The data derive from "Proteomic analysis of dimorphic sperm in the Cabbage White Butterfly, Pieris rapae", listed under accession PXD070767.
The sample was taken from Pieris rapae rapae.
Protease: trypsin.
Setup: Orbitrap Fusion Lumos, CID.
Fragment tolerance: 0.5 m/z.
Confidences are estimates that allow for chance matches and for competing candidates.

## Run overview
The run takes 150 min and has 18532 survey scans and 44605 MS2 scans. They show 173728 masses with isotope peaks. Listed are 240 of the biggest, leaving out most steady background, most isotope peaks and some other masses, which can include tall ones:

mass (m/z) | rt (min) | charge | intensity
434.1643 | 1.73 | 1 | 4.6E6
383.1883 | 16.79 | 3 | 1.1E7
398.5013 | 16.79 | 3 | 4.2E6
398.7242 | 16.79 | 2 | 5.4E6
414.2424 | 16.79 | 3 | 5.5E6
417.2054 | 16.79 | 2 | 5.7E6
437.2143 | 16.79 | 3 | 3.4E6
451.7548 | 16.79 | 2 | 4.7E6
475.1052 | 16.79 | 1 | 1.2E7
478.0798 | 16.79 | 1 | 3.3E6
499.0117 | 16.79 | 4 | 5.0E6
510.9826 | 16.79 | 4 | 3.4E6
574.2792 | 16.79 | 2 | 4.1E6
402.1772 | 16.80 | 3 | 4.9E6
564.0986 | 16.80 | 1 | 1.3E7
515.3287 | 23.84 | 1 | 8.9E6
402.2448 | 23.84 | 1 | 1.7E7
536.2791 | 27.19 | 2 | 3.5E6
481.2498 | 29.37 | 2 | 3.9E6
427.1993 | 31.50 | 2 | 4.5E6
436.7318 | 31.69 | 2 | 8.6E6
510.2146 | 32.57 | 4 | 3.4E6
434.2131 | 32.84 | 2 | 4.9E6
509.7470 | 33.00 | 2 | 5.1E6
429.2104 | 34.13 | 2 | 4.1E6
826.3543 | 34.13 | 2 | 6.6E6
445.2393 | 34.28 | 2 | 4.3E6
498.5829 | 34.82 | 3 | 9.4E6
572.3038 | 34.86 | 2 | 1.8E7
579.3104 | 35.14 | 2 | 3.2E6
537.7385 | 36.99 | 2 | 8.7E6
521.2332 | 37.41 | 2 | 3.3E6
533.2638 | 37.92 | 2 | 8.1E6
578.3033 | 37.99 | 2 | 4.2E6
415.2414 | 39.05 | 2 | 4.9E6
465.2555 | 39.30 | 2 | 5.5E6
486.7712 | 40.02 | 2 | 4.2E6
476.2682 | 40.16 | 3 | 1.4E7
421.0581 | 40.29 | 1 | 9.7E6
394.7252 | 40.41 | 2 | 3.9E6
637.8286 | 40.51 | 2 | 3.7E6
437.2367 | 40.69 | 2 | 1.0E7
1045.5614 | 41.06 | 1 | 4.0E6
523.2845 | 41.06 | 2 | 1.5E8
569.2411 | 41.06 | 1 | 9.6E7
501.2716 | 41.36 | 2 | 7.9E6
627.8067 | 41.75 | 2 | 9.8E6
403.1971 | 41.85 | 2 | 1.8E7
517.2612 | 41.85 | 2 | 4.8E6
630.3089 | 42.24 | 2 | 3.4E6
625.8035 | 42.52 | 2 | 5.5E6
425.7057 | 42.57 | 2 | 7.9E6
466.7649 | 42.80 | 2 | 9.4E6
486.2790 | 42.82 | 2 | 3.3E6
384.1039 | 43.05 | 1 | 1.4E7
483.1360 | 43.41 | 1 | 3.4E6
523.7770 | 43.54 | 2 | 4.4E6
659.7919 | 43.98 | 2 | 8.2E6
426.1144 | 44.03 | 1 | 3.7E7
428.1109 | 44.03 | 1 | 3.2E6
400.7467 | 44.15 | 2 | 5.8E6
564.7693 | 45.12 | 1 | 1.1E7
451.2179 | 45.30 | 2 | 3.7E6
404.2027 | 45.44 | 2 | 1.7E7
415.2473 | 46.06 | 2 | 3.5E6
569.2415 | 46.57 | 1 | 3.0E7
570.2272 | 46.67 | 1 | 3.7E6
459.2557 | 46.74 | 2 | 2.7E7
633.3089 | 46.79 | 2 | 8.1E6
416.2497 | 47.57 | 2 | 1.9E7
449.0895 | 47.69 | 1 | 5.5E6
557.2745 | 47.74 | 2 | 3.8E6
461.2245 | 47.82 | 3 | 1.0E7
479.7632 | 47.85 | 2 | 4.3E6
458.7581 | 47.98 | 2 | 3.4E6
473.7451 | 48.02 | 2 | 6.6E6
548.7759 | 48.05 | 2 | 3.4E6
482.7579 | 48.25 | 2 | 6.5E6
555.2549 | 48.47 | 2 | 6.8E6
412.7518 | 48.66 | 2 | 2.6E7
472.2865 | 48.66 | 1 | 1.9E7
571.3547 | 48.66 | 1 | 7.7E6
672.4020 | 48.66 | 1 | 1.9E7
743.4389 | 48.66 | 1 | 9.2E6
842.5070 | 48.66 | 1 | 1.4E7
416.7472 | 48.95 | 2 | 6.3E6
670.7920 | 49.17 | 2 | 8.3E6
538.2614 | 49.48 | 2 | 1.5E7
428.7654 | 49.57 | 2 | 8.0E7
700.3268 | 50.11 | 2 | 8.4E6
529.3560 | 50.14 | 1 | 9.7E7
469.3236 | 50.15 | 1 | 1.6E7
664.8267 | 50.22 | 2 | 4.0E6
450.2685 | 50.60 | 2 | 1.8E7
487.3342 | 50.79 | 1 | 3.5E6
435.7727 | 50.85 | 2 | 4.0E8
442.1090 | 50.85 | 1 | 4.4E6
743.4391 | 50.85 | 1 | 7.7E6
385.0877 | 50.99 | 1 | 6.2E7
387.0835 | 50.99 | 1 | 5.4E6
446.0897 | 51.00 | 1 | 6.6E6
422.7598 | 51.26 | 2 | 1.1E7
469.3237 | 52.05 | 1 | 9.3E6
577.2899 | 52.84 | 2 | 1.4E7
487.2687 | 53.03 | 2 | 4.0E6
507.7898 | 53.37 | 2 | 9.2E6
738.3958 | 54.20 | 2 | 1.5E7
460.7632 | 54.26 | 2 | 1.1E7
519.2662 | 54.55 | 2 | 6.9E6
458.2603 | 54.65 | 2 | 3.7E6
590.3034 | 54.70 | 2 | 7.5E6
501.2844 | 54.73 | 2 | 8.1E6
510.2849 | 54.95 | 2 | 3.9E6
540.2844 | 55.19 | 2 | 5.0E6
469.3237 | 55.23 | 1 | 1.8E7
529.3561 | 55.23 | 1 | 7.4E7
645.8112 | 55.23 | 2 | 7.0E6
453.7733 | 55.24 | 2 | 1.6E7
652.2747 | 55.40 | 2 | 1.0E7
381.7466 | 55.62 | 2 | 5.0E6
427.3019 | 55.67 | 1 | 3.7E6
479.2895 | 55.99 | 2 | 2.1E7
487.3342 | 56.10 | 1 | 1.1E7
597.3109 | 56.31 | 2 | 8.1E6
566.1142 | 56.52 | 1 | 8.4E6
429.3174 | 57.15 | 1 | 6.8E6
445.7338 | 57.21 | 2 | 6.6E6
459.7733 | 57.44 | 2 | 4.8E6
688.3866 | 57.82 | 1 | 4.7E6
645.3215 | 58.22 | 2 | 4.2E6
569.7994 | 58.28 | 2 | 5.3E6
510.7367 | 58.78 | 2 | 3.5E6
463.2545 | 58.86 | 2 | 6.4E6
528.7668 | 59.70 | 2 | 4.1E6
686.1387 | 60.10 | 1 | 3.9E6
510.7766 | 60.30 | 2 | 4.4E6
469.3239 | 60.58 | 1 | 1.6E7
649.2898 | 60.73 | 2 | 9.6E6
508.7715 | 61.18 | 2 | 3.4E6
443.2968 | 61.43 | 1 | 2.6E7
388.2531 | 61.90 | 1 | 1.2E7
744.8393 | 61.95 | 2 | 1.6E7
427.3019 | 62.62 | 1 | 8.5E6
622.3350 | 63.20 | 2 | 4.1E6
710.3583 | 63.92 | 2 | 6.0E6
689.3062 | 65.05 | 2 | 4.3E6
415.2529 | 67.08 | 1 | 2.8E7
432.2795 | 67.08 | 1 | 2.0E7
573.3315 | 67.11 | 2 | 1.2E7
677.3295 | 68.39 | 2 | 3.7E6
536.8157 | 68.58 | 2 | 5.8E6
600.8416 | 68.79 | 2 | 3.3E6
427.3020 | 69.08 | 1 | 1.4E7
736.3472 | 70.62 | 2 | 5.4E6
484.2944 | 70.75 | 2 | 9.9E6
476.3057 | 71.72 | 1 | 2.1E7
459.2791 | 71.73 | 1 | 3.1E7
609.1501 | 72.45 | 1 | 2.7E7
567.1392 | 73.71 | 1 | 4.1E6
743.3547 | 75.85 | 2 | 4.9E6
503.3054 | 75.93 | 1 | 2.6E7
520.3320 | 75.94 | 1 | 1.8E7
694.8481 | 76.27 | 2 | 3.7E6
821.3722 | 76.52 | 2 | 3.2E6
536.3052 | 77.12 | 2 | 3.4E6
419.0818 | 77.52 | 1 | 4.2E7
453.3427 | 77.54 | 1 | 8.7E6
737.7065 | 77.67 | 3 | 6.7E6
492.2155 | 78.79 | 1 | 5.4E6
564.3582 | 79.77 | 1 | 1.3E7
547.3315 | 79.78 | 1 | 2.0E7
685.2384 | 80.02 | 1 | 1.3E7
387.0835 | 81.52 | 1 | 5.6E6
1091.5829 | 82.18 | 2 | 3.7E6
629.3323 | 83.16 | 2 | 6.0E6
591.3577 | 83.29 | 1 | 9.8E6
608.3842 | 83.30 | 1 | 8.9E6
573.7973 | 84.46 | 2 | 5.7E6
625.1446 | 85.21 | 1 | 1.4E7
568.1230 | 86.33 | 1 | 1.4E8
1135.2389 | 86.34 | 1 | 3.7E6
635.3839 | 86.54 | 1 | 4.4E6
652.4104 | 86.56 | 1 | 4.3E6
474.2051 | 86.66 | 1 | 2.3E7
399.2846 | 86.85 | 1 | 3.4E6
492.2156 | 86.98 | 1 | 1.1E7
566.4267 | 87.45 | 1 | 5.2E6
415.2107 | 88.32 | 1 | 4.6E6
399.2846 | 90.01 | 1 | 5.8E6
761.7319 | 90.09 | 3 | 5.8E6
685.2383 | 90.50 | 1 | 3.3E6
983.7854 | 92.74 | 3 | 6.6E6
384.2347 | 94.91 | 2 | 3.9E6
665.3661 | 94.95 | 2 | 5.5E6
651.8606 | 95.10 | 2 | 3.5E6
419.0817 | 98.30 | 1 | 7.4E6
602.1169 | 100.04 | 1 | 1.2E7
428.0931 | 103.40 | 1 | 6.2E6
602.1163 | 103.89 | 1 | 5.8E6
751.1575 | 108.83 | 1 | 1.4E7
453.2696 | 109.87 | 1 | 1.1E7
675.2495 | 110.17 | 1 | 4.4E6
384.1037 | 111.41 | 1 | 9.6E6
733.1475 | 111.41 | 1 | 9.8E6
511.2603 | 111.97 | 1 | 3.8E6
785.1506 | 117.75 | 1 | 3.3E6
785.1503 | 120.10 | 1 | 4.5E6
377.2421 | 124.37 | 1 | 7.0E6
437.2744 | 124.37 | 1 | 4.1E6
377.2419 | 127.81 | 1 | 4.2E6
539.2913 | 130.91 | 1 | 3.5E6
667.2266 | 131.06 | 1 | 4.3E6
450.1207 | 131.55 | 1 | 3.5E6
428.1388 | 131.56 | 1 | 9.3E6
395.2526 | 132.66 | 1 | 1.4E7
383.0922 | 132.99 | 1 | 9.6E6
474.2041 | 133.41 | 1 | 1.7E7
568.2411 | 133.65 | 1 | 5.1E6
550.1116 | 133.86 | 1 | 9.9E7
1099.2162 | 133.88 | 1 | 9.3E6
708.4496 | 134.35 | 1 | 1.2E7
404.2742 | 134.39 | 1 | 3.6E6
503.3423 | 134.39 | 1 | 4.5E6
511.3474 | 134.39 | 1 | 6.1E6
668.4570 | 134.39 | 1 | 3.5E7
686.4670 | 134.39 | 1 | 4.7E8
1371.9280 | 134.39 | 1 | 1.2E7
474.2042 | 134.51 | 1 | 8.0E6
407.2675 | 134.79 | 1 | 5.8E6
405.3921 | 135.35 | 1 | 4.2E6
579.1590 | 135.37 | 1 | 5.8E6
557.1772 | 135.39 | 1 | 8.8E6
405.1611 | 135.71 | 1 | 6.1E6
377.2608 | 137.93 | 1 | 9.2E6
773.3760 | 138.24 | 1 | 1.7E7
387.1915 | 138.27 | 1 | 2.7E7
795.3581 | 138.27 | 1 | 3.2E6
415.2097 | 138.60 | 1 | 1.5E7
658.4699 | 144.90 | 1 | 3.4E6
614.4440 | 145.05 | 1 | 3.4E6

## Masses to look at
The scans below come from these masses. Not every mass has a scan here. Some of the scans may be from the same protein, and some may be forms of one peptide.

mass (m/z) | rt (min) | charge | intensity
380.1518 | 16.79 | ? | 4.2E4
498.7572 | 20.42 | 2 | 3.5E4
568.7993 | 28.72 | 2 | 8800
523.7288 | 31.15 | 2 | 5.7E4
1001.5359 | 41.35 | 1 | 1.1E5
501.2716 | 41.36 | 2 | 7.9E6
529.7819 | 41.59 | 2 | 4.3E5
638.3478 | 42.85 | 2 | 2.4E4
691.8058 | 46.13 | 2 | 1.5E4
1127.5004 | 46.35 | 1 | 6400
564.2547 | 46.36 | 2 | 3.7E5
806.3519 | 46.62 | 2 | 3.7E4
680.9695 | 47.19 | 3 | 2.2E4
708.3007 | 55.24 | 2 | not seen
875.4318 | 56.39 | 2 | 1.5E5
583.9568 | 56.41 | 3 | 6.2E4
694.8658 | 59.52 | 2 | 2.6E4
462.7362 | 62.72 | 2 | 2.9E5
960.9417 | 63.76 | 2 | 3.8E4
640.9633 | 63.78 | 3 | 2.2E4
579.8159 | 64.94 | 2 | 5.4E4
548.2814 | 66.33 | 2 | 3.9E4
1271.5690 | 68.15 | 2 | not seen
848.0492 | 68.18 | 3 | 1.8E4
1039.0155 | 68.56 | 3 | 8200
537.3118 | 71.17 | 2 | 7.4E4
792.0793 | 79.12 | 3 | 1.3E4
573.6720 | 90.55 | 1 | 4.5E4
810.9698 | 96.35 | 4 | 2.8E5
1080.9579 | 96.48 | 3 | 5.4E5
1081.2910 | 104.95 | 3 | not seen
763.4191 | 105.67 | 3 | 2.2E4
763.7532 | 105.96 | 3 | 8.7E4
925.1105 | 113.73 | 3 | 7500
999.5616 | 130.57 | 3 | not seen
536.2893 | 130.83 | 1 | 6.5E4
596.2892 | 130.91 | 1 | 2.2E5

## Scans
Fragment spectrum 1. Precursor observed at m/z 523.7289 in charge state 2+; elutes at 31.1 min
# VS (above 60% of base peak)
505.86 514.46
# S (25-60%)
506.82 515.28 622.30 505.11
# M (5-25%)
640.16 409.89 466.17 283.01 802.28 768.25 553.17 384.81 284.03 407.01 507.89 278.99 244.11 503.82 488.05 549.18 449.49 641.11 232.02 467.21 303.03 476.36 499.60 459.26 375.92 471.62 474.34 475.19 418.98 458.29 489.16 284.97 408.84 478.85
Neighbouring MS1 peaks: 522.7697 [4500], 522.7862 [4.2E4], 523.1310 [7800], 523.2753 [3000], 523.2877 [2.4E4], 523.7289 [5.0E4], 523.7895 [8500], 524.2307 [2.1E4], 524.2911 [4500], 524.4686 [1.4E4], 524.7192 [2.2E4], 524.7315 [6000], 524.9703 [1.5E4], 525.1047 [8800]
Ions assigned: y2 at 232.02, y3 at 303.03, y4 at 466.17, y5 at 553.17, y6 at 640.16, y7 at 768.25, y7++ at 384.81, b2 at 278.99, b3 at 407.01, prec-H2O++ at 514.46, y4 13C at 467.21, y6 13C at 641.11
Match: YDQSSYAGR, probability 99%
From: Sidoreflexin (PIBRA_LOCUS11158, A0A9P0TTD6, Pieris brassicae)

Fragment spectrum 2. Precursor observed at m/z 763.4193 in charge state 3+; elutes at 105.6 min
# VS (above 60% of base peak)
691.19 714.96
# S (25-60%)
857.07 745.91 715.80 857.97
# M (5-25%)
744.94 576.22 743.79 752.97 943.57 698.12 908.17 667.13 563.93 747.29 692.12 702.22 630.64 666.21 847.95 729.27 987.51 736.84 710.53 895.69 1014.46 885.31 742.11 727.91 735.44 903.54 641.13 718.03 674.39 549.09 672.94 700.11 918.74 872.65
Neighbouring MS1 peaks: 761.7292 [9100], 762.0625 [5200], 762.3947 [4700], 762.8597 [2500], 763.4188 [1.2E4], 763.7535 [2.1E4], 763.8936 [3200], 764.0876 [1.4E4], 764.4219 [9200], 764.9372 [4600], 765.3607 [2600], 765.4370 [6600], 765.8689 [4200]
Ions assigned: y10++ at 563.93, y16++ at 857.07, y19++ at 1014.46, b5 at 576.22, b12++ at 630.64
Match: IFMALPGMTVTPIITNIATQR, probability 35%; something else, probability 65%
From: Sidoreflexin (PIBRA_LOCUS11158, A0A9P0TTD6, Pieris brassicae), if the peptide is right

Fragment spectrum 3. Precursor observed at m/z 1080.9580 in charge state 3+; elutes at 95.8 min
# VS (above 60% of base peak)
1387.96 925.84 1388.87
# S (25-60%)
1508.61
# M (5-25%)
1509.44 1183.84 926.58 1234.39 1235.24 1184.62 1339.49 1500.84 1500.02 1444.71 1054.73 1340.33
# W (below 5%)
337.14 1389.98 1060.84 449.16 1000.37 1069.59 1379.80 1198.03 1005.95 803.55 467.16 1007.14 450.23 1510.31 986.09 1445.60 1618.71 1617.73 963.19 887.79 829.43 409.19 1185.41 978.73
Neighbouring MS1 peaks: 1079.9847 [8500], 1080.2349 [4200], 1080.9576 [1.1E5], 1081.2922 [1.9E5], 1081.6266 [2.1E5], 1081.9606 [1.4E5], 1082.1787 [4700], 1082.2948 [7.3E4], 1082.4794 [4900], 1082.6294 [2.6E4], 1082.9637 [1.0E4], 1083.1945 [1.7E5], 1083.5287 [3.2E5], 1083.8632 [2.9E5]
Ions assigned: y7 at 829.43, y22++ at 1183.84, y23++ at 1234.39, y25++ at 1339.49, y26++ at 1387.96, y26+++ at 925.84, y27++ at 1444.71, y28++ at 1508.61, y28+++ at 1005.95, b4 at 467.16, b3-NH3 at 337.14, b4-H2O at 449.16, b15-H2O++ at 803.55
Match: QPQLPPITPTPVVVRPPAPANIQPPSIIFR, probability 90%
From: Proline-rich seminal protein 1 (PRSP1, A0A1B2RWD9, Pieris rapae)

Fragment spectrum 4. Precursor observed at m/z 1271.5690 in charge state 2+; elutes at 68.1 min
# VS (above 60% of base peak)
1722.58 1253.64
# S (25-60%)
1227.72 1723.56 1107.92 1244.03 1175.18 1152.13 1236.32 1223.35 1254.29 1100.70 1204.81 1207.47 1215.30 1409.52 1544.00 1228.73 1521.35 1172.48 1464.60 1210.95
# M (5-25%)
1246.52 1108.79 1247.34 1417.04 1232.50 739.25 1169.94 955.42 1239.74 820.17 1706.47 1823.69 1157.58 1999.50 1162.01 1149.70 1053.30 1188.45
Ions assigned: y6 at 739.25, y11 at 1409.52, y14 at 1722.58, y15 at 1823.69, y18++ at 1107.92, y19++ at 1157.58, y20++ at 1207.47, b7 at 820.17, y14 13C at 1723.56
Match: EVVYNNTPTDEYYSQFNTTTR, probability 90%
From: RIB43A-like with coiled-coils protein 2 (PIBRA_LOCUS11119, A0A9P0TTQ4, Pieris brassicae)

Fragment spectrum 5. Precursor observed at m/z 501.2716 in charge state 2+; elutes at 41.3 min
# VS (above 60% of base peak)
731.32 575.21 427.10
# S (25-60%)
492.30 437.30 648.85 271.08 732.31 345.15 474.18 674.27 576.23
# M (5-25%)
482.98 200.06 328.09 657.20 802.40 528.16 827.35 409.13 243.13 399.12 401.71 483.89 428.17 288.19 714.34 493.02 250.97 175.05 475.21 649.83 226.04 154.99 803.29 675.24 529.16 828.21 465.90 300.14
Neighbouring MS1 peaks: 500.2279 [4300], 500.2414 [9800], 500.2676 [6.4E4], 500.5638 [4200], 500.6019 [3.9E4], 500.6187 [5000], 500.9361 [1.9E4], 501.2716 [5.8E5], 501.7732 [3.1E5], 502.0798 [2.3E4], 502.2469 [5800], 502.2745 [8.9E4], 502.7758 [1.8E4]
Ions assigned: y1 at 175.05, y3 at 345.15, y4 at 474.18, y5 at 575.21, y6 at 674.27, y7 at 731.32, y8 at 802.40, y8++ at 401.71, y9++ at 437.30, b3 at 200.06, b4 at 271.08, b5 at 328.09, b6 at 427.10, b7 at 528.16, b8 at 657.20, b10 at 827.35, b6-H2O at 409.13, a4 at 243.13, a5 at 300.14, a6 at 399.12, y2 or y5++ at 288.19, b9 or y7-NH3 at 714.34, prec-H2O++ at 492.30, b6 13C at 428.17, y4 13C at 475.21, b7 13C at 529.16, y5 13C at 576.23, y6 13C at 675.24, y7 13C at 732.31, y8 13C at 803.29, b10 13C at 828.21
Match: GAAAGVTEGLR, probability 99%
From: Proline-rich seminal protein 1 (PRSP1, A0A1B2RWD9, Pieris rapae)

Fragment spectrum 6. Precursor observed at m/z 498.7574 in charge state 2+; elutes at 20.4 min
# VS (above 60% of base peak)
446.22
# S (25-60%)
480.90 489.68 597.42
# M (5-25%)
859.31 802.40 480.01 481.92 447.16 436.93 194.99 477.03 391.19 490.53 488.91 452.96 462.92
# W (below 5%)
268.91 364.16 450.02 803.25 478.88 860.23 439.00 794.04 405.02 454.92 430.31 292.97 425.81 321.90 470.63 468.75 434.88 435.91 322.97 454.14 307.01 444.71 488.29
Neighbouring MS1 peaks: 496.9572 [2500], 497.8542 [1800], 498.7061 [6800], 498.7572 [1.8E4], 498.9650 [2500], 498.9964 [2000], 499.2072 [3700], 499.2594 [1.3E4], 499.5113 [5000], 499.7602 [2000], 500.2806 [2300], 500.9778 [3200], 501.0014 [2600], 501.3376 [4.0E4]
Ions assigned: y7 at 802.40, y8 at 859.31, y8++ at 430.31, b2 at 194.99, b4 at 405.02, prec-H2O++ at 489.68, y7 13C at 803.25, y8 13C at 860.23
Match: HGPLSEQTK, probability 45%; something else, probability 55%
From: NADH dehydrogenase [ubiquinone] 1 beta subcomplex subunit 10 (PIBRA_LOCUS6180, A0A9P0X9E3, Pieris brassicae), if the peptide is right

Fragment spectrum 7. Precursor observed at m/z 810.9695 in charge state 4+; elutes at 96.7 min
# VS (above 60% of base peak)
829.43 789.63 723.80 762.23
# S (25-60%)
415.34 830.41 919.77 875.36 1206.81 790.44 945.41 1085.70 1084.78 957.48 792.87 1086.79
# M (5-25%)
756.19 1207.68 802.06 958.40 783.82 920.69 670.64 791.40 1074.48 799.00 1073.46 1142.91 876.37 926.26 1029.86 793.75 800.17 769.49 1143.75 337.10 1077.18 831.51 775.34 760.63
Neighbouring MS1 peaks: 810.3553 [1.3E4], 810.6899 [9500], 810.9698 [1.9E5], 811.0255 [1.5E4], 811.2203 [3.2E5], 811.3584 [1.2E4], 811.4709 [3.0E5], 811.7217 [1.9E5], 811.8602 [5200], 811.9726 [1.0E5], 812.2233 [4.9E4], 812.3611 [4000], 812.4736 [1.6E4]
Ions assigned: y7 at 829.43, y7++ at 415.34, y8 at 957.48, y20++ at 1084.78, y20+++ at 723.80, y22+++ at 789.63, b8 at 875.36, b10 at 1073.46, b18++ at 945.41, b22++ at 1142.91, b23++ at 1206.81, b3-NH3 at 337.10, b21-H2O++ at 1077.18, y7 13C at 830.41, b8 13C at 876.37
Match: QPQLPPITPTPVVVRPPAPANIQPPSIIFR, probability 60%; something else, probability 40%
From: Proline-rich seminal protein 1 (PRSP1, A0A1B2RWD9, Pieris rapae), if the peptide is right

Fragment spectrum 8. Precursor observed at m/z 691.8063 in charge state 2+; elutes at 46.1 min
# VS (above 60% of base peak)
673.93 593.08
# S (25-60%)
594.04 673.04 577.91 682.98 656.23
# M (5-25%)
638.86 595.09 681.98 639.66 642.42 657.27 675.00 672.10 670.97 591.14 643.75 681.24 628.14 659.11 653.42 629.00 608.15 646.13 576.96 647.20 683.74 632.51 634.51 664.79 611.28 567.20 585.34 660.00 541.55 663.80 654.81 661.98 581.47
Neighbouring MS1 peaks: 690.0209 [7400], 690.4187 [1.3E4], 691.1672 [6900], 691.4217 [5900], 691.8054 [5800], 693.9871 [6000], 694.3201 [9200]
Ions assigned: y5 at 567.20, prec-H2O++ at 682.98
Match: DDDVDQQGLYSK, probability 90%
From: Sulfhydryl oxidase (A0A220K8N7, Pieris rapae)

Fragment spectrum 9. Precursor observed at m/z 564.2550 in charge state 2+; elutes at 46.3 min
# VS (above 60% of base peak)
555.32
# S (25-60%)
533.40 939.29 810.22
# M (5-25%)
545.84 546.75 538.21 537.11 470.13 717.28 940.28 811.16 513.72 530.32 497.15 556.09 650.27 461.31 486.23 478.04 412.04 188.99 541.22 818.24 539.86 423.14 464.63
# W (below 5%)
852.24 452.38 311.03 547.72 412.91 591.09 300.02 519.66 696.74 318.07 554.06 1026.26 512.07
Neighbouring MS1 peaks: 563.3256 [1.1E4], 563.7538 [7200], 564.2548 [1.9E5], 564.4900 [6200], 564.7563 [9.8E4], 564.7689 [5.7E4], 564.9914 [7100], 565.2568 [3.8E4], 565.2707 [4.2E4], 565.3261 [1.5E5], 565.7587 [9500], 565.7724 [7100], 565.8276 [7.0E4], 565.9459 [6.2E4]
Ions assigned: y3 at 423.14, y4 at 537.11, y5 at 650.27, y6 at 810.22, y7 at 939.29, y7++ at 470.13, y8 at 1026.26, y8++ at 513.72, b2 at 188.99, b3 at 318.07, b4 at 478.04, b5 at 591.09, b7 at 852.24, b3-H2O at 300.02, prec-H2O++ at 555.32, y6 13C at 811.16, y7 13C at 940.28
Match: TSEC[+57.0215]LNFEK, probability 99%
From: Uncharacterized protein (PMACD_LOCUS1211, A0A821LYG4, Pieris macdunnoughi)

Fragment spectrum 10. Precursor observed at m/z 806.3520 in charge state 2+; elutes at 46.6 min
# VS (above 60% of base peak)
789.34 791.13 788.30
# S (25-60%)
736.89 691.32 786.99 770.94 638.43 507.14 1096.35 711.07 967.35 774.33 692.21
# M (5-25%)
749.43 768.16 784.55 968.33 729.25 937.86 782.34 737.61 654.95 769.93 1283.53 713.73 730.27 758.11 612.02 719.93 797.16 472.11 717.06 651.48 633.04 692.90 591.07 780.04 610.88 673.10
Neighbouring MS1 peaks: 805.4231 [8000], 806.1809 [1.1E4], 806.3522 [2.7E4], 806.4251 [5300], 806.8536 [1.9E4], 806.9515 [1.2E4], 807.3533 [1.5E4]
Ions assigned: y4 at 507.14, y5 at 638.43, y8 at 967.35, y9 at 1096.35, y12++ at 691.32, prec-H2O++ at 797.16, y8 13C at 968.33
Match: ETVGEESNQMC[+57.0215]LSK, probability 90%
From: Tr-type G domain-containing protein (PIBRA_LOCUS5827, A0A9P0TCH4, Pieris brassicae)

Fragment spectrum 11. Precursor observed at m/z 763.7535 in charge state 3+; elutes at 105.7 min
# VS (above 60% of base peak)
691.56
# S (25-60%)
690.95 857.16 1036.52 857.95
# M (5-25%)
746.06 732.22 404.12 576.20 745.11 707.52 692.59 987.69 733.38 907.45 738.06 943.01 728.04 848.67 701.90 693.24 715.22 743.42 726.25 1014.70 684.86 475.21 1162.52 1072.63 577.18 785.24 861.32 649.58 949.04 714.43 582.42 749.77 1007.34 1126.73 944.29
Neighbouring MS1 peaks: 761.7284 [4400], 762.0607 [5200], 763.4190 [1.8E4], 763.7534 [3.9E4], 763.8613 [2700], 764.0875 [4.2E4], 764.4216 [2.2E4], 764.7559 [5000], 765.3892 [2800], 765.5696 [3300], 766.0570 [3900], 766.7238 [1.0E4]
Ions assigned: y3 at 404.12, y4 at 475.21, y10 at 1126.73, y13++ at 714.43, y16++ at 857.16, y18++ at 949.04, y19++ at 1014.70, b5 at 576.20, b8 at 861.32, b11 at 1162.52, b14++ at 743.42, b17++ at 907.45, b18++ at 943.01, b9-H2O at 944.29, b5 13C at 577.18
Match: IFMALPGMTVTPIITNIATQR at M+1, probability 90%
From: Sidoreflexin (PIBRA_LOCUS11158, A0A9P0TTD6, Pieris brassicae)

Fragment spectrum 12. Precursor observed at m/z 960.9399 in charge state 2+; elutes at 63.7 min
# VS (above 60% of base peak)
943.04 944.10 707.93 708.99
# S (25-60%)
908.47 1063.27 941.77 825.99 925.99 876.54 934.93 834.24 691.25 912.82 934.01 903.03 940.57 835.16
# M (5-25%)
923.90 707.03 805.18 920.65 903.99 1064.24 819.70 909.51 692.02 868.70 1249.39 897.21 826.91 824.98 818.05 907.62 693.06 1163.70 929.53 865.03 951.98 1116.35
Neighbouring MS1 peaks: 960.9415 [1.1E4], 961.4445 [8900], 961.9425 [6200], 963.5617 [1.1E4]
Ions assigned: y5 at 691.25, y6 at 805.18, y8 at 1063.27, y10 at 1249.39, y14++ at 868.70, b10 at 1116.35, prec-H2O++ at 951.98, y8 13C at 1064.24
Match: LAVIDC[+57.0215]SVEENNEIC[+57.0215]R, probability 99%
From: Sulfhydryl oxidase (A0A220K8N7, Pieris rapae)

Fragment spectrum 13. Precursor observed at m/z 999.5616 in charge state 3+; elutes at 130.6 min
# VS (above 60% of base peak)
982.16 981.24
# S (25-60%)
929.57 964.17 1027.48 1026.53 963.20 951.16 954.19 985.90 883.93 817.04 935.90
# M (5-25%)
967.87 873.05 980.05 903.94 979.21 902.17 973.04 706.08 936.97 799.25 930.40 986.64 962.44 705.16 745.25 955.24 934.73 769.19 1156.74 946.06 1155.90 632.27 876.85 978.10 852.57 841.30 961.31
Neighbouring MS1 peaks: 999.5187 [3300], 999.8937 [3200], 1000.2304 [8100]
Ions assigned: y6 at 632.27, y7 at 745.25, y10 at 1026.53, y17++ at 935.90, b7 at 799.25, b15++ at 873.05, b17++ at 985.90, y9 or b16++ at 929.57
Match: NEALEELPTETLQYLLLPALLGTLTLK, probability 90%
From: Immunoglobulin-binding protein 1 (PMACD_LOCUS15594, A0A821XYD2, Pieris macdunnoughi)

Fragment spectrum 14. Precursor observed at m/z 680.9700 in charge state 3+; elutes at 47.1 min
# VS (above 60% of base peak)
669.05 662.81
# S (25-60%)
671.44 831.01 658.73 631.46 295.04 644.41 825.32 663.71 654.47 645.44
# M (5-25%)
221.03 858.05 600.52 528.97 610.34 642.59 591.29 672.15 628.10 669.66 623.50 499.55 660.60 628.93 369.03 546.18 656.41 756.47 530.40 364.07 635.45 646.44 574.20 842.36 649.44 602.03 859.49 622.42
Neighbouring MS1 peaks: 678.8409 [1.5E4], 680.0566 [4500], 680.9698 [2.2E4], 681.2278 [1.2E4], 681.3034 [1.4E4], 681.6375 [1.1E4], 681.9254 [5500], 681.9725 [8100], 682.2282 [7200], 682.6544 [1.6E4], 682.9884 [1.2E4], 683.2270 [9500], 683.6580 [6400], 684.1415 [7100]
Ions assigned: y3 at 364.07, y7 at 842.36, y11++ at 654.47, b11++ at 600.52
Match: EAAHEPVYTSNSDYIGC[+57.0215]K, probability 90%
From: Sulfhydryl oxidase (A0A220K8N7, Pieris rapae)

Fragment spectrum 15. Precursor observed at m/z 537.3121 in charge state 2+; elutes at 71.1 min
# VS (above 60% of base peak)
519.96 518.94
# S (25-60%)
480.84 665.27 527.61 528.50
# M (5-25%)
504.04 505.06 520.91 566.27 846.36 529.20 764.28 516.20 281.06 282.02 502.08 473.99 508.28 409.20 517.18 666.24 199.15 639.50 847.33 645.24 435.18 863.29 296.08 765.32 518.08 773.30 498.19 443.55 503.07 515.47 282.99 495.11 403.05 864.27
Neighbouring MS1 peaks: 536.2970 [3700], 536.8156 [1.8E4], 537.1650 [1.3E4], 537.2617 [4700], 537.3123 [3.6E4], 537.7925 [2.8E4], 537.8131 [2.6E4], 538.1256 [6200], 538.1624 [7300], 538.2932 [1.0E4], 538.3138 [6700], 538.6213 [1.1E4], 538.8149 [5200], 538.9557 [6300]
Ions assigned: y3 at 435.18, y4 at 566.27, y5 at 665.27, y6 at 764.28, y7 at 863.29, y8++ at 480.84, b4 at 409.20, b5 at 508.28, y7-NH3 at 846.36, y5 13C at 666.24, y6 13C at 765.32, y7-NH3 13C at 847.33, y7 13C at 864.27
Match: LPVVVMPYR, probability 99%
From: Uncharacterized protein (PIBRA_LOCUS1229, A0A9P0SX05, Pieris brassicae)

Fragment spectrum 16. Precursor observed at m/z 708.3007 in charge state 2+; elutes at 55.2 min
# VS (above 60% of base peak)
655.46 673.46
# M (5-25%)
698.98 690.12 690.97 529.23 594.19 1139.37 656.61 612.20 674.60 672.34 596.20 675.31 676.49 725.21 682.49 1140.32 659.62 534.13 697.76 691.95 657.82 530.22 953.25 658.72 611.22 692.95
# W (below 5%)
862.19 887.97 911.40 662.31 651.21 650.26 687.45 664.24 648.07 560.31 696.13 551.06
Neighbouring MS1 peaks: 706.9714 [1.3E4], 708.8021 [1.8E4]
Ions assigned: y4 at 596.20, y5 at 725.21, y7 at 953.25, y9 at 1139.37, prec-H2O++ at 698.98, y9 13C at 1140.32
Match: FEGEDLEYEER, probability 90%
From: RIB43A-like with coiled-coils protein 2 (PIBRA_LOCUS11119, A0A9P0TTQ4, Pieris brassicae)

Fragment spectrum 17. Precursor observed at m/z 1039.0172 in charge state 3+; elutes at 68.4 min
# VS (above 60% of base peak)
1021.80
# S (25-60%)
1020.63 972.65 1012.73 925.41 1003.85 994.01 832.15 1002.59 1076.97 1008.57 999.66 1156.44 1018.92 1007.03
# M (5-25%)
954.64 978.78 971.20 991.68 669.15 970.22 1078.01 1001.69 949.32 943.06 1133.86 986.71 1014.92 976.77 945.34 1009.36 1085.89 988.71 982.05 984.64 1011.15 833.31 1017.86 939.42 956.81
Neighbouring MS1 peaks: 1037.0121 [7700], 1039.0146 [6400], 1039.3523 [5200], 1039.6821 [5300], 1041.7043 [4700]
Ions assigned: no assignments
Match: none found

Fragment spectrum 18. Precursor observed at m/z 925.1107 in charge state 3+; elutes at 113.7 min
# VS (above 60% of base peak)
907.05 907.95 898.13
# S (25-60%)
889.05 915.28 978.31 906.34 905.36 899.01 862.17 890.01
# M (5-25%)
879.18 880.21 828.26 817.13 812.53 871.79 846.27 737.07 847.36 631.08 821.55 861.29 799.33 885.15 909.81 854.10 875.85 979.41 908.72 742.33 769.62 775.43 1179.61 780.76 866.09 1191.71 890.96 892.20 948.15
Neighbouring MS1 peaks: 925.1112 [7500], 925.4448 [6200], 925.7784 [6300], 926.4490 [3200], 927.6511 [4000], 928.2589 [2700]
Ions assigned: y7 at 775.43, y8 at 846.27, y14++ at 799.33, y16++ at 898.13, y17++ at 948.15, b7 at 879.18, b8 at 978.31, b15++ at 915.28, y8-H2O at 828.26, b7-H2O at 861.29, b7-NH3 at 862.17, b8 13C at 979.41
Match: DQFPEVYVPTVFENYVADIEVDGK, probability 80%; something else, probability 20%
From: Aldehyde dehydrogenase domain-containing protein (PIBRA_LOCUS6979, A0A9P0XCX6, Pieris brassicae), if the peptide is right

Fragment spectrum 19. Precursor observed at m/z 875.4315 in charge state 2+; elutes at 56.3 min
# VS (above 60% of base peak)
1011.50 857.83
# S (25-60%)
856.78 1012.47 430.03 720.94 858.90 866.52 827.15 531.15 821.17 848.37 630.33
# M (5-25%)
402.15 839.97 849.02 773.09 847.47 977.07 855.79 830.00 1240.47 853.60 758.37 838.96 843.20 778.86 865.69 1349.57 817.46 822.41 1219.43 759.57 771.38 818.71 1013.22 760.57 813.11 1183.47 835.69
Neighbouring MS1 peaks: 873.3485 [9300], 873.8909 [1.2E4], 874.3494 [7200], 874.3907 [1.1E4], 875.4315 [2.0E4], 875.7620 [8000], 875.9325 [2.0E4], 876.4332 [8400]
Ions assigned: y3 at 402.15, y4 at 531.15, y5 at 630.33, y6 at 758.37, y9 at 1011.50, y11 at 1183.47, y13++ at 720.94, y14++ at 771.38, b12 at 1219.43, prec-H2O++ at 866.52, y9 13C at 1012.47
Match: [-17.0265]-QPTPC[+57.0215]GDGPVKVEVQR, probability 99%
From: Proline-rich seminal protein 1 (PRSP1, A0A1B2RWD9, Pieris rapae)

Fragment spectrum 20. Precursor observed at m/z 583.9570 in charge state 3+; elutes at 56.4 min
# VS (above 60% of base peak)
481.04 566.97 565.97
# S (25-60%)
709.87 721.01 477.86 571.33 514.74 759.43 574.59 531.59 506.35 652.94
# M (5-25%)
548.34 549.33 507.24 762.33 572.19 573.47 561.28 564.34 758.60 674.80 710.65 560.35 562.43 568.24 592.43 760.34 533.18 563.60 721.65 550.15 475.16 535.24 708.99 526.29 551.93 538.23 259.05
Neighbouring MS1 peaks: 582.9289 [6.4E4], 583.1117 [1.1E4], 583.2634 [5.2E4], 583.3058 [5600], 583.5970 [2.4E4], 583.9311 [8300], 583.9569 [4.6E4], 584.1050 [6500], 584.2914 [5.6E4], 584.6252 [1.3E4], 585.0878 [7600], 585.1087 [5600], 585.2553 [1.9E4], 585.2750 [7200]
The same neutral mass as scan 19, in a different charge state and at about the same time. The peaks in common include that scan's y4, y6 and y13++.
Ions assigned: y4 at 531.59, y6 at 758.60, y8++ at 477.86, y9++ at 506.35, y11++ at 592.43, y13++ at 721.01, y13+++ at 481.04, y14+++ at 514.74, b13++ at 674.80, b11-H2O++ at 551.93
Match: [-17.0265]-QPTPC[+57.0215]GDGPVKVEVQR, probability 99%
From: Proline-rich seminal protein 1 (PRSP1, A0A1B2RWD9, Pieris rapae)

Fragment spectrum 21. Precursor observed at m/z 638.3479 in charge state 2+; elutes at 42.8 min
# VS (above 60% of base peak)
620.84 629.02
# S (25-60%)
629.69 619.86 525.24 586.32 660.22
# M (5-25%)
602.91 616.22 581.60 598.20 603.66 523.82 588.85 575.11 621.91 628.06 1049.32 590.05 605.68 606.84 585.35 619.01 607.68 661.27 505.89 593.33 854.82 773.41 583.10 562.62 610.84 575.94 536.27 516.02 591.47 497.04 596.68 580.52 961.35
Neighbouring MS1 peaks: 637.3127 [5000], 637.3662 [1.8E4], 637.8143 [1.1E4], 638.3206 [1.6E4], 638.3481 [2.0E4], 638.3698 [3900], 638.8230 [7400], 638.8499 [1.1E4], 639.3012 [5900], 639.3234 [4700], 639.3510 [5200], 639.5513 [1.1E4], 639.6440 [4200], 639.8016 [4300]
Ions assigned: y6 at 660.22, y7 at 773.41, y9 at 961.35, y12++ at 588.85, b7 at 616.22, b7-H2O at 598.20, prec-H2O++ at 629.02, y6 13C at 661.27
Match: VGSATSIGTQNIK, probability 90%
From: Phosphoribosylformylglycinamidine synthase (PIBRA_LOCUS3617, A0A9P0TEB4, Pieris brassicae)

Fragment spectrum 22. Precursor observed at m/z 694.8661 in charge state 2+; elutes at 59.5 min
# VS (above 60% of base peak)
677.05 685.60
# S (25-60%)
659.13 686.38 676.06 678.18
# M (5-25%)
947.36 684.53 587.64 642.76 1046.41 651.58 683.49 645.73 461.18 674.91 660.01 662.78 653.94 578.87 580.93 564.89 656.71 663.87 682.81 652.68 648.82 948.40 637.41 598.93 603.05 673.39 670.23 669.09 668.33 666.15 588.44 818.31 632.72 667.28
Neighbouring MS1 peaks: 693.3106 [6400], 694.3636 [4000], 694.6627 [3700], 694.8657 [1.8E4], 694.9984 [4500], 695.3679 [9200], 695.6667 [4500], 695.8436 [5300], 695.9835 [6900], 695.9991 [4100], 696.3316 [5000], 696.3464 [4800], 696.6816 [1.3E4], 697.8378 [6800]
Ions assigned: y4 at 461.18, y7 at 818.31, y8 at 947.36, y9 at 1046.41, prec-H2O++ at 685.60, y8 13C at 948.40
Match: LTQVEEDLSLNK, probability 90%
From: Tropomyosin-1 (PIBRA_LOCUS4076, A0A9P0X727, Pieris brassicae)

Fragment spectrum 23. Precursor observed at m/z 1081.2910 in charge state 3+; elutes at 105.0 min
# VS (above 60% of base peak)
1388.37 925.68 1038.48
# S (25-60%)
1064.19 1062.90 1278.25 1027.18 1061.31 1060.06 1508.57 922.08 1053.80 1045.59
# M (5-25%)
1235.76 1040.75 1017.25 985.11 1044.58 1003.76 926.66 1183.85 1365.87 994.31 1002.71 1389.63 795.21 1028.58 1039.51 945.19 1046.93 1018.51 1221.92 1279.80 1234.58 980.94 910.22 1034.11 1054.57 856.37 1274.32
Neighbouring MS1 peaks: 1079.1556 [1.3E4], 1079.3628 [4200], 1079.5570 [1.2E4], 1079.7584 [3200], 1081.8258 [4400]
Ions assigned: no assignments
Match: no peptide assigned

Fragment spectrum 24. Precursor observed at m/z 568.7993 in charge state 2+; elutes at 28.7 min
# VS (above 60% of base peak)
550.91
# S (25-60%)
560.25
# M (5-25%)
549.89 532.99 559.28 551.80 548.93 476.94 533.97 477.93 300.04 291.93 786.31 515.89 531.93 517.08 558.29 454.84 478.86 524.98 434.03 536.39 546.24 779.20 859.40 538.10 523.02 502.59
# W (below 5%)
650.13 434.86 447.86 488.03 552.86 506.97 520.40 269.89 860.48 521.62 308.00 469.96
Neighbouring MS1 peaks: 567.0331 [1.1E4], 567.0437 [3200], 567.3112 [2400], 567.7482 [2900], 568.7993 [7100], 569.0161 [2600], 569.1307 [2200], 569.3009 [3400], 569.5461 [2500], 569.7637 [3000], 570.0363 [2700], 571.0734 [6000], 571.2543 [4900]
Ions assigned: y5 at 546.24, y8 at 859.40, y8 13C at 860.48
Match: YNEALAAEKK, probability 50%; something else, probability 50%
From: RIB43A-like with coiled-coils protein 2 (PIBRA_LOCUS11119, A0A9P0TTQ4, Pieris brassicae), if the peptide is right

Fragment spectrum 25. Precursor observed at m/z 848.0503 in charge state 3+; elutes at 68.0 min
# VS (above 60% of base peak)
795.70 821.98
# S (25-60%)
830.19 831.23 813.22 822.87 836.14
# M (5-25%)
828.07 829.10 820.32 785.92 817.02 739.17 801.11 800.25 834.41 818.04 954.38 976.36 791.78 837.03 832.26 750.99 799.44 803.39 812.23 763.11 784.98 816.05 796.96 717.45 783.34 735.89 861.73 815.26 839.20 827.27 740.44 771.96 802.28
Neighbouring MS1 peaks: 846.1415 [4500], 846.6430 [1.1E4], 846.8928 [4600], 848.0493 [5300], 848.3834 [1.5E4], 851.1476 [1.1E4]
Ions assigned: y6 at 739.17, y8 at 954.38, y13++ at 813.22, b7 at 820.32
Match: EVVYNNTPTDEYYSQFNTTTR, probability 90%
From: RIB43A-like with coiled-coils protein 2 (PIBRA_LOCUS11119, A0A9P0TTQ4, Pieris brassicae)

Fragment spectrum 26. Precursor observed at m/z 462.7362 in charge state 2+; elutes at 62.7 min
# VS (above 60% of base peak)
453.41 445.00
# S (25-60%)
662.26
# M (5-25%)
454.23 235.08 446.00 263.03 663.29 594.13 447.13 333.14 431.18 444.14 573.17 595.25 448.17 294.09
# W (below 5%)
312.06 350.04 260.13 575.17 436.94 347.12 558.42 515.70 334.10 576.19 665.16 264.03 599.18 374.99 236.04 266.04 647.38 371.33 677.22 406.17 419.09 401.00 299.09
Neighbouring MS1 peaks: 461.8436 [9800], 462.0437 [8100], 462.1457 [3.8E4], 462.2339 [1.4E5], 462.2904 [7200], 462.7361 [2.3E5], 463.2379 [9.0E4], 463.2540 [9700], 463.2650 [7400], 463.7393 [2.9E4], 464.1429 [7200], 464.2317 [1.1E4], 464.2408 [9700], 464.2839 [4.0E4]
Ions assigned: y2 at 260.13, y5 at 575.17, y6 at 662.26, b2 at 263.03, b3 at 350.04, b6 at 665.16, b4-H2O at 419.09, a2 at 235.08, prec-H2O++ at 453.41, y6 13C at 663.29
Match: DFSSIDIK, probability 65%; something else, probability 35%
From: Metalloendopeptidase (PIBRA_LOCUS282, A0A9P0SI00, Pieris brassicae), if the peptide is right

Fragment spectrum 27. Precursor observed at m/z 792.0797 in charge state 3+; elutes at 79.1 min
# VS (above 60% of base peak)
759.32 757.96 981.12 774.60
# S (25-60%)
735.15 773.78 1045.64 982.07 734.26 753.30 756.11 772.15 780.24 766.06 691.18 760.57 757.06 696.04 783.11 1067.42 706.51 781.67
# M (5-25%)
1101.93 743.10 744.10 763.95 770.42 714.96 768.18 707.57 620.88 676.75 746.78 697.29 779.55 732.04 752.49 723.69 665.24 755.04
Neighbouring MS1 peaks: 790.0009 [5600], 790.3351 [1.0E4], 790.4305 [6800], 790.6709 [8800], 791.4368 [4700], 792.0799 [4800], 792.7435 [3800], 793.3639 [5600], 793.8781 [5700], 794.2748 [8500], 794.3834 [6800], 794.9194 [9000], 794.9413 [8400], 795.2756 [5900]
Ions assigned: no assignments
Match: not identified

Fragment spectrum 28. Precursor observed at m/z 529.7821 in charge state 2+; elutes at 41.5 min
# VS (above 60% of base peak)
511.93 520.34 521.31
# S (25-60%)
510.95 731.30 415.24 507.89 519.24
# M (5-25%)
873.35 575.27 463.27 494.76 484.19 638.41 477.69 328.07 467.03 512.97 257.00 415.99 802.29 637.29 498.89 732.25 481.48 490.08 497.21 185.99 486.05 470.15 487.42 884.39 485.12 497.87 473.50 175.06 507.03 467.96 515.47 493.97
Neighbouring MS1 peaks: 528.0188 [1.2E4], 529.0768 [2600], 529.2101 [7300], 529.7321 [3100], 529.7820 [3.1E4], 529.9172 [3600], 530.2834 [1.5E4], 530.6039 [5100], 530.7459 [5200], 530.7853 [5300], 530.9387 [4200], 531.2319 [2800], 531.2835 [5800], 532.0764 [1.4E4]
Compared with scan 5, the neutral mass is about 57.02 Da heavier. The peaks in common include scan 5's y1, y5, y7 and y8. Shifted by that mass: that scan's b3 to 257.00, b4 to 328.07, b6 to 484.19, b10 to 884.39.
Ions assigned: y1 at 175.06, y5 at 575.27, y7 at 731.30, y8 at 802.29, y9 at 873.35, b2 at 185.99, b3 at 257.00, b4 at 328.07, b6 at 484.19, b10 at 884.39, prec-H2O++ at 520.34, y7 13C at 732.25
Match: [+57.0215]-GAAAGVTEGLR, probability 65%; something else, probability 35%
From: Proline-rich seminal protein 1 (PRSP1, A0A1B2RWD9, Pieris rapae), if the peptide is right

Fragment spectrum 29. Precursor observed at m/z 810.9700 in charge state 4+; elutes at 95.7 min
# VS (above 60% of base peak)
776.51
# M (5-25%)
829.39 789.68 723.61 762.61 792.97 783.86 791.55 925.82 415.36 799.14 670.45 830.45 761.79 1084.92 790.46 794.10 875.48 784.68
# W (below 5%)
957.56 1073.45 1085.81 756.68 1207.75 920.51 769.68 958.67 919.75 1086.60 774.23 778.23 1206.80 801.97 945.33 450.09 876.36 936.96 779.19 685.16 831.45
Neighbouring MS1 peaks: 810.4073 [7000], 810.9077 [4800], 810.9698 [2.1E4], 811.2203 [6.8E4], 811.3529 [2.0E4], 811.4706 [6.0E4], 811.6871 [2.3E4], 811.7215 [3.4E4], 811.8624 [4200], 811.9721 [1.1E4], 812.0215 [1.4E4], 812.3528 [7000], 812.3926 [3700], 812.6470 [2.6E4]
Ions assigned: y7 at 829.39, y8 at 957.56, y17++ at 936.96, y20+++ at 723.61, y22+++ at 789.68, b8 at 875.48, b10 at 1073.45, b23++ at 1206.80, y7 13C at 830.45, b8 13C at 876.36, y8 13C at 958.67
Match: QPQLPPITPTPVVVRPPAPANIQPPSIIFR, probability 90%
From: Proline-rich seminal protein 1 (PRSP1, A0A1B2RWD9, Pieris rapae)

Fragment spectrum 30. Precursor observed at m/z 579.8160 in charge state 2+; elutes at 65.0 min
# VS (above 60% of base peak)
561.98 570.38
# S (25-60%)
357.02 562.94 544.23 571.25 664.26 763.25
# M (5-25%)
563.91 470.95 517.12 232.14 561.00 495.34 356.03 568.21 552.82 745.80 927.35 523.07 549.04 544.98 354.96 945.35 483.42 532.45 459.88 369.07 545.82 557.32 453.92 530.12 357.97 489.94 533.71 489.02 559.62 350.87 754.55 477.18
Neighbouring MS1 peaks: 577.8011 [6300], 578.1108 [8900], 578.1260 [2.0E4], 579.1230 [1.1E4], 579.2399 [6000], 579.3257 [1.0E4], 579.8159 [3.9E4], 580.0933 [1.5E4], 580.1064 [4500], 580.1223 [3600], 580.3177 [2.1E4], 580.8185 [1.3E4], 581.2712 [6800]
Ions assigned: y2 at 232.14, y5 at 517.12, y6 at 664.26, y7 at 763.25, y10++ at 544.23, b5 at 495.34, b9 at 927.35, b5-H2O at 477.18, prec-H2O++ at 570.38
Match: APVQVFGIDGR, probability 99%
From: Oligomycin sensitivity conferral protein (PIBRA_LOCUS10284, A0A9P0TRK3, Pieris brassicae)

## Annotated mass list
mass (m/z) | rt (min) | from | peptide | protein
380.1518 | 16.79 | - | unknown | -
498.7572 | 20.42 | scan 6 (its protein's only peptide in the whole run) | HGPLSEQTK (only a guess) | NADH dehydrogenase [ubiquinone] 1 beta subcomplex subunit 10 (A0A9P0X9E3), if the peptide is right (rests on one peptide)
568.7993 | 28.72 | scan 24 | YNEALAAEKK (only a guess) | RIB43A-like with coiled-coils protein 2 (A0A9P0TTQ4), if the peptide is right
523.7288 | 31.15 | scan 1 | YDQSSYAGR | Sidoreflexin (A0A9P0TTD6)
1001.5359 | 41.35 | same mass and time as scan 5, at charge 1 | GAAAGVTEGLR | PRSP1
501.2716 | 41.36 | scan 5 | GAAAGVTEGLR | PRSP1
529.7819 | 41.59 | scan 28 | [+57.0215]-GAAAGVTEGLR (uncertain) | PRSP1, if the peptide is right
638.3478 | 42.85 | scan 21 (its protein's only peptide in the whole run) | VGSATSIGTQNIK | Phosphoribosylformylglycinamidine synthase (A0A9P0TEB4) (rests on one peptide)
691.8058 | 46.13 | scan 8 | DDDVDQQGLYSK | Sulfhydryl oxidase (A0A220K8N7)
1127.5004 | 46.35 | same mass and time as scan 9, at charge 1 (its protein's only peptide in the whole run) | TSEC[+57.0215]LNFEK | Uncharacterized protein (A0A821LYG4) (rests on one peptide)
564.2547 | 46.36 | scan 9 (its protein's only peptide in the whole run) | TSEC[+57.0215]LNFEK | Uncharacterized protein (A0A821LYG4) (rests on one peptide)
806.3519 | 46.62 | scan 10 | ETVGEESNQMC[+57.0215]LSK | Tr-type G domain-containing protein (A0A9P0TCH4)
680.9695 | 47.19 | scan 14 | EAAHEPVYTSNSDYIGC[+57.0215]K | Sulfhydryl oxidase (A0A220K8N7)
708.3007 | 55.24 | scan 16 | FEGEDLEYEER | RIB43A-like with coiled-coils protein 2 (A0A9P0TTQ4)
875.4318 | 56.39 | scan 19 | [-17.0265]-QPTPC[+57.0215]GDGPVKVEVQR | PRSP1
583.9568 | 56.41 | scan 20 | [-17.0265]-QPTPC[+57.0215]GDGPVKVEVQR | PRSP1
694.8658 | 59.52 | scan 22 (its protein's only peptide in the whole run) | LTQVEEDLSLNK | Tropomyosin-1 (A0A9P0X727) (rests on one peptide)
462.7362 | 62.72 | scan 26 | DFSSIDIK (uncertain) | Metalloendopeptidase (A0A9P0SI00), if the peptide is right
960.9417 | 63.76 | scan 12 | LAVIDC[+57.0215]SVEENNEIC[+57.0215]R | Sulfhydryl oxidase (A0A220K8N7)
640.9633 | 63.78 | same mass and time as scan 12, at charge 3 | LAVIDC[+57.0215]SVEENNEIC[+57.0215]R | Sulfhydryl oxidase (A0A220K8N7)
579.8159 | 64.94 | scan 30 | APVQVFGIDGR | Oligomycin sensitivity conferral protein (A0A9P0TRK3)
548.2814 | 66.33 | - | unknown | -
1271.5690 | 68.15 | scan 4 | EVVYNNTPTDEYYSQFNTTTR | RIB43A-like with coiled-coils protein 2 (A0A9P0TTQ4)
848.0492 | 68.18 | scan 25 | EVVYNNTPTDEYYSQFNTTTR | RIB43A-like with coiled-coils protein 2 (A0A9P0TTQ4)
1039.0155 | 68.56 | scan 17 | unknown | -
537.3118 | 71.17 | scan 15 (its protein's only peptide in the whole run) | LPVVVMPYR | Uncharacterized protein (A0A9P0SX05) (rests on one peptide)
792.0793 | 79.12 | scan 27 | unknown | -
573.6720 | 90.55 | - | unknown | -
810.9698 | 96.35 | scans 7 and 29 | QPQLPPITPTPVVVRPPAPANIQPPSIIFR | PRSP1
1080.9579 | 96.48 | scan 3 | QPQLPPITPTPVVVRPPAPANIQPPSIIFR | PRSP1
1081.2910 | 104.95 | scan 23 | unknown | -
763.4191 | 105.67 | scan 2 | IFMALPGMTVTPIITNIATQR (only a guess) | Sidoreflexin (A0A9P0TTD6), if the peptide is right
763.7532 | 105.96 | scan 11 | IFMALPGMTVTPIITNIATQR at M+1 | Sidoreflexin (A0A9P0TTD6)
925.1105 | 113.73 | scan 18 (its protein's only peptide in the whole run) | DQFPEVYVPTVFENYVADIEVDGK (uncertain) | Aldehyde dehydrogenase domain-containing protein (A0A9P0XCX6), if the peptide is right (rests on one peptide)
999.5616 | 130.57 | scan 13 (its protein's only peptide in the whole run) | NEALEELPTETLQYLLLPALLGTLTLK | Immunoglobulin-binding protein 1 (A0A821XYD2) (rests on one peptide)
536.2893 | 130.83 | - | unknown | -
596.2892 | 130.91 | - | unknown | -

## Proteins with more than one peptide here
- Scans 1 and 11: 2 peptides of Sidoreflexin (PIBRA_LOCUS11158, A0A9P0TTD6, Pieris brassicae). These scans cover residues 18-26 and 237-257 of its 325 residues. Scan 2 may belong here too.
- Scans 3, 5, 19, 20 and 29: 3 peptides of Proline-rich seminal protein 1 (PRSP1, A0A1B2RWD9, Pieris rapae). These scans cover residues 81-107 and 215-244 of its 314 residues. Scans 7 and 28 may belong here too.
- Scans 4, 16 and 25: 2 peptides of RIB43A-like with coiled-coils protein 2 (PIBRA_LOCUS11119, A0A9P0TTQ4, Pieris brassicae). These scans cover residues 143-153 and 360-380 of its 380 residues. Scan 24 may belong here too.
- Scans 8, 12 and 14: 3 peptides of Sulfhydryl oxidase (A0A220K8N7, Pieris rapae). These scans cover residues 25-36, 94-109 and 381-398 of its 596 residues.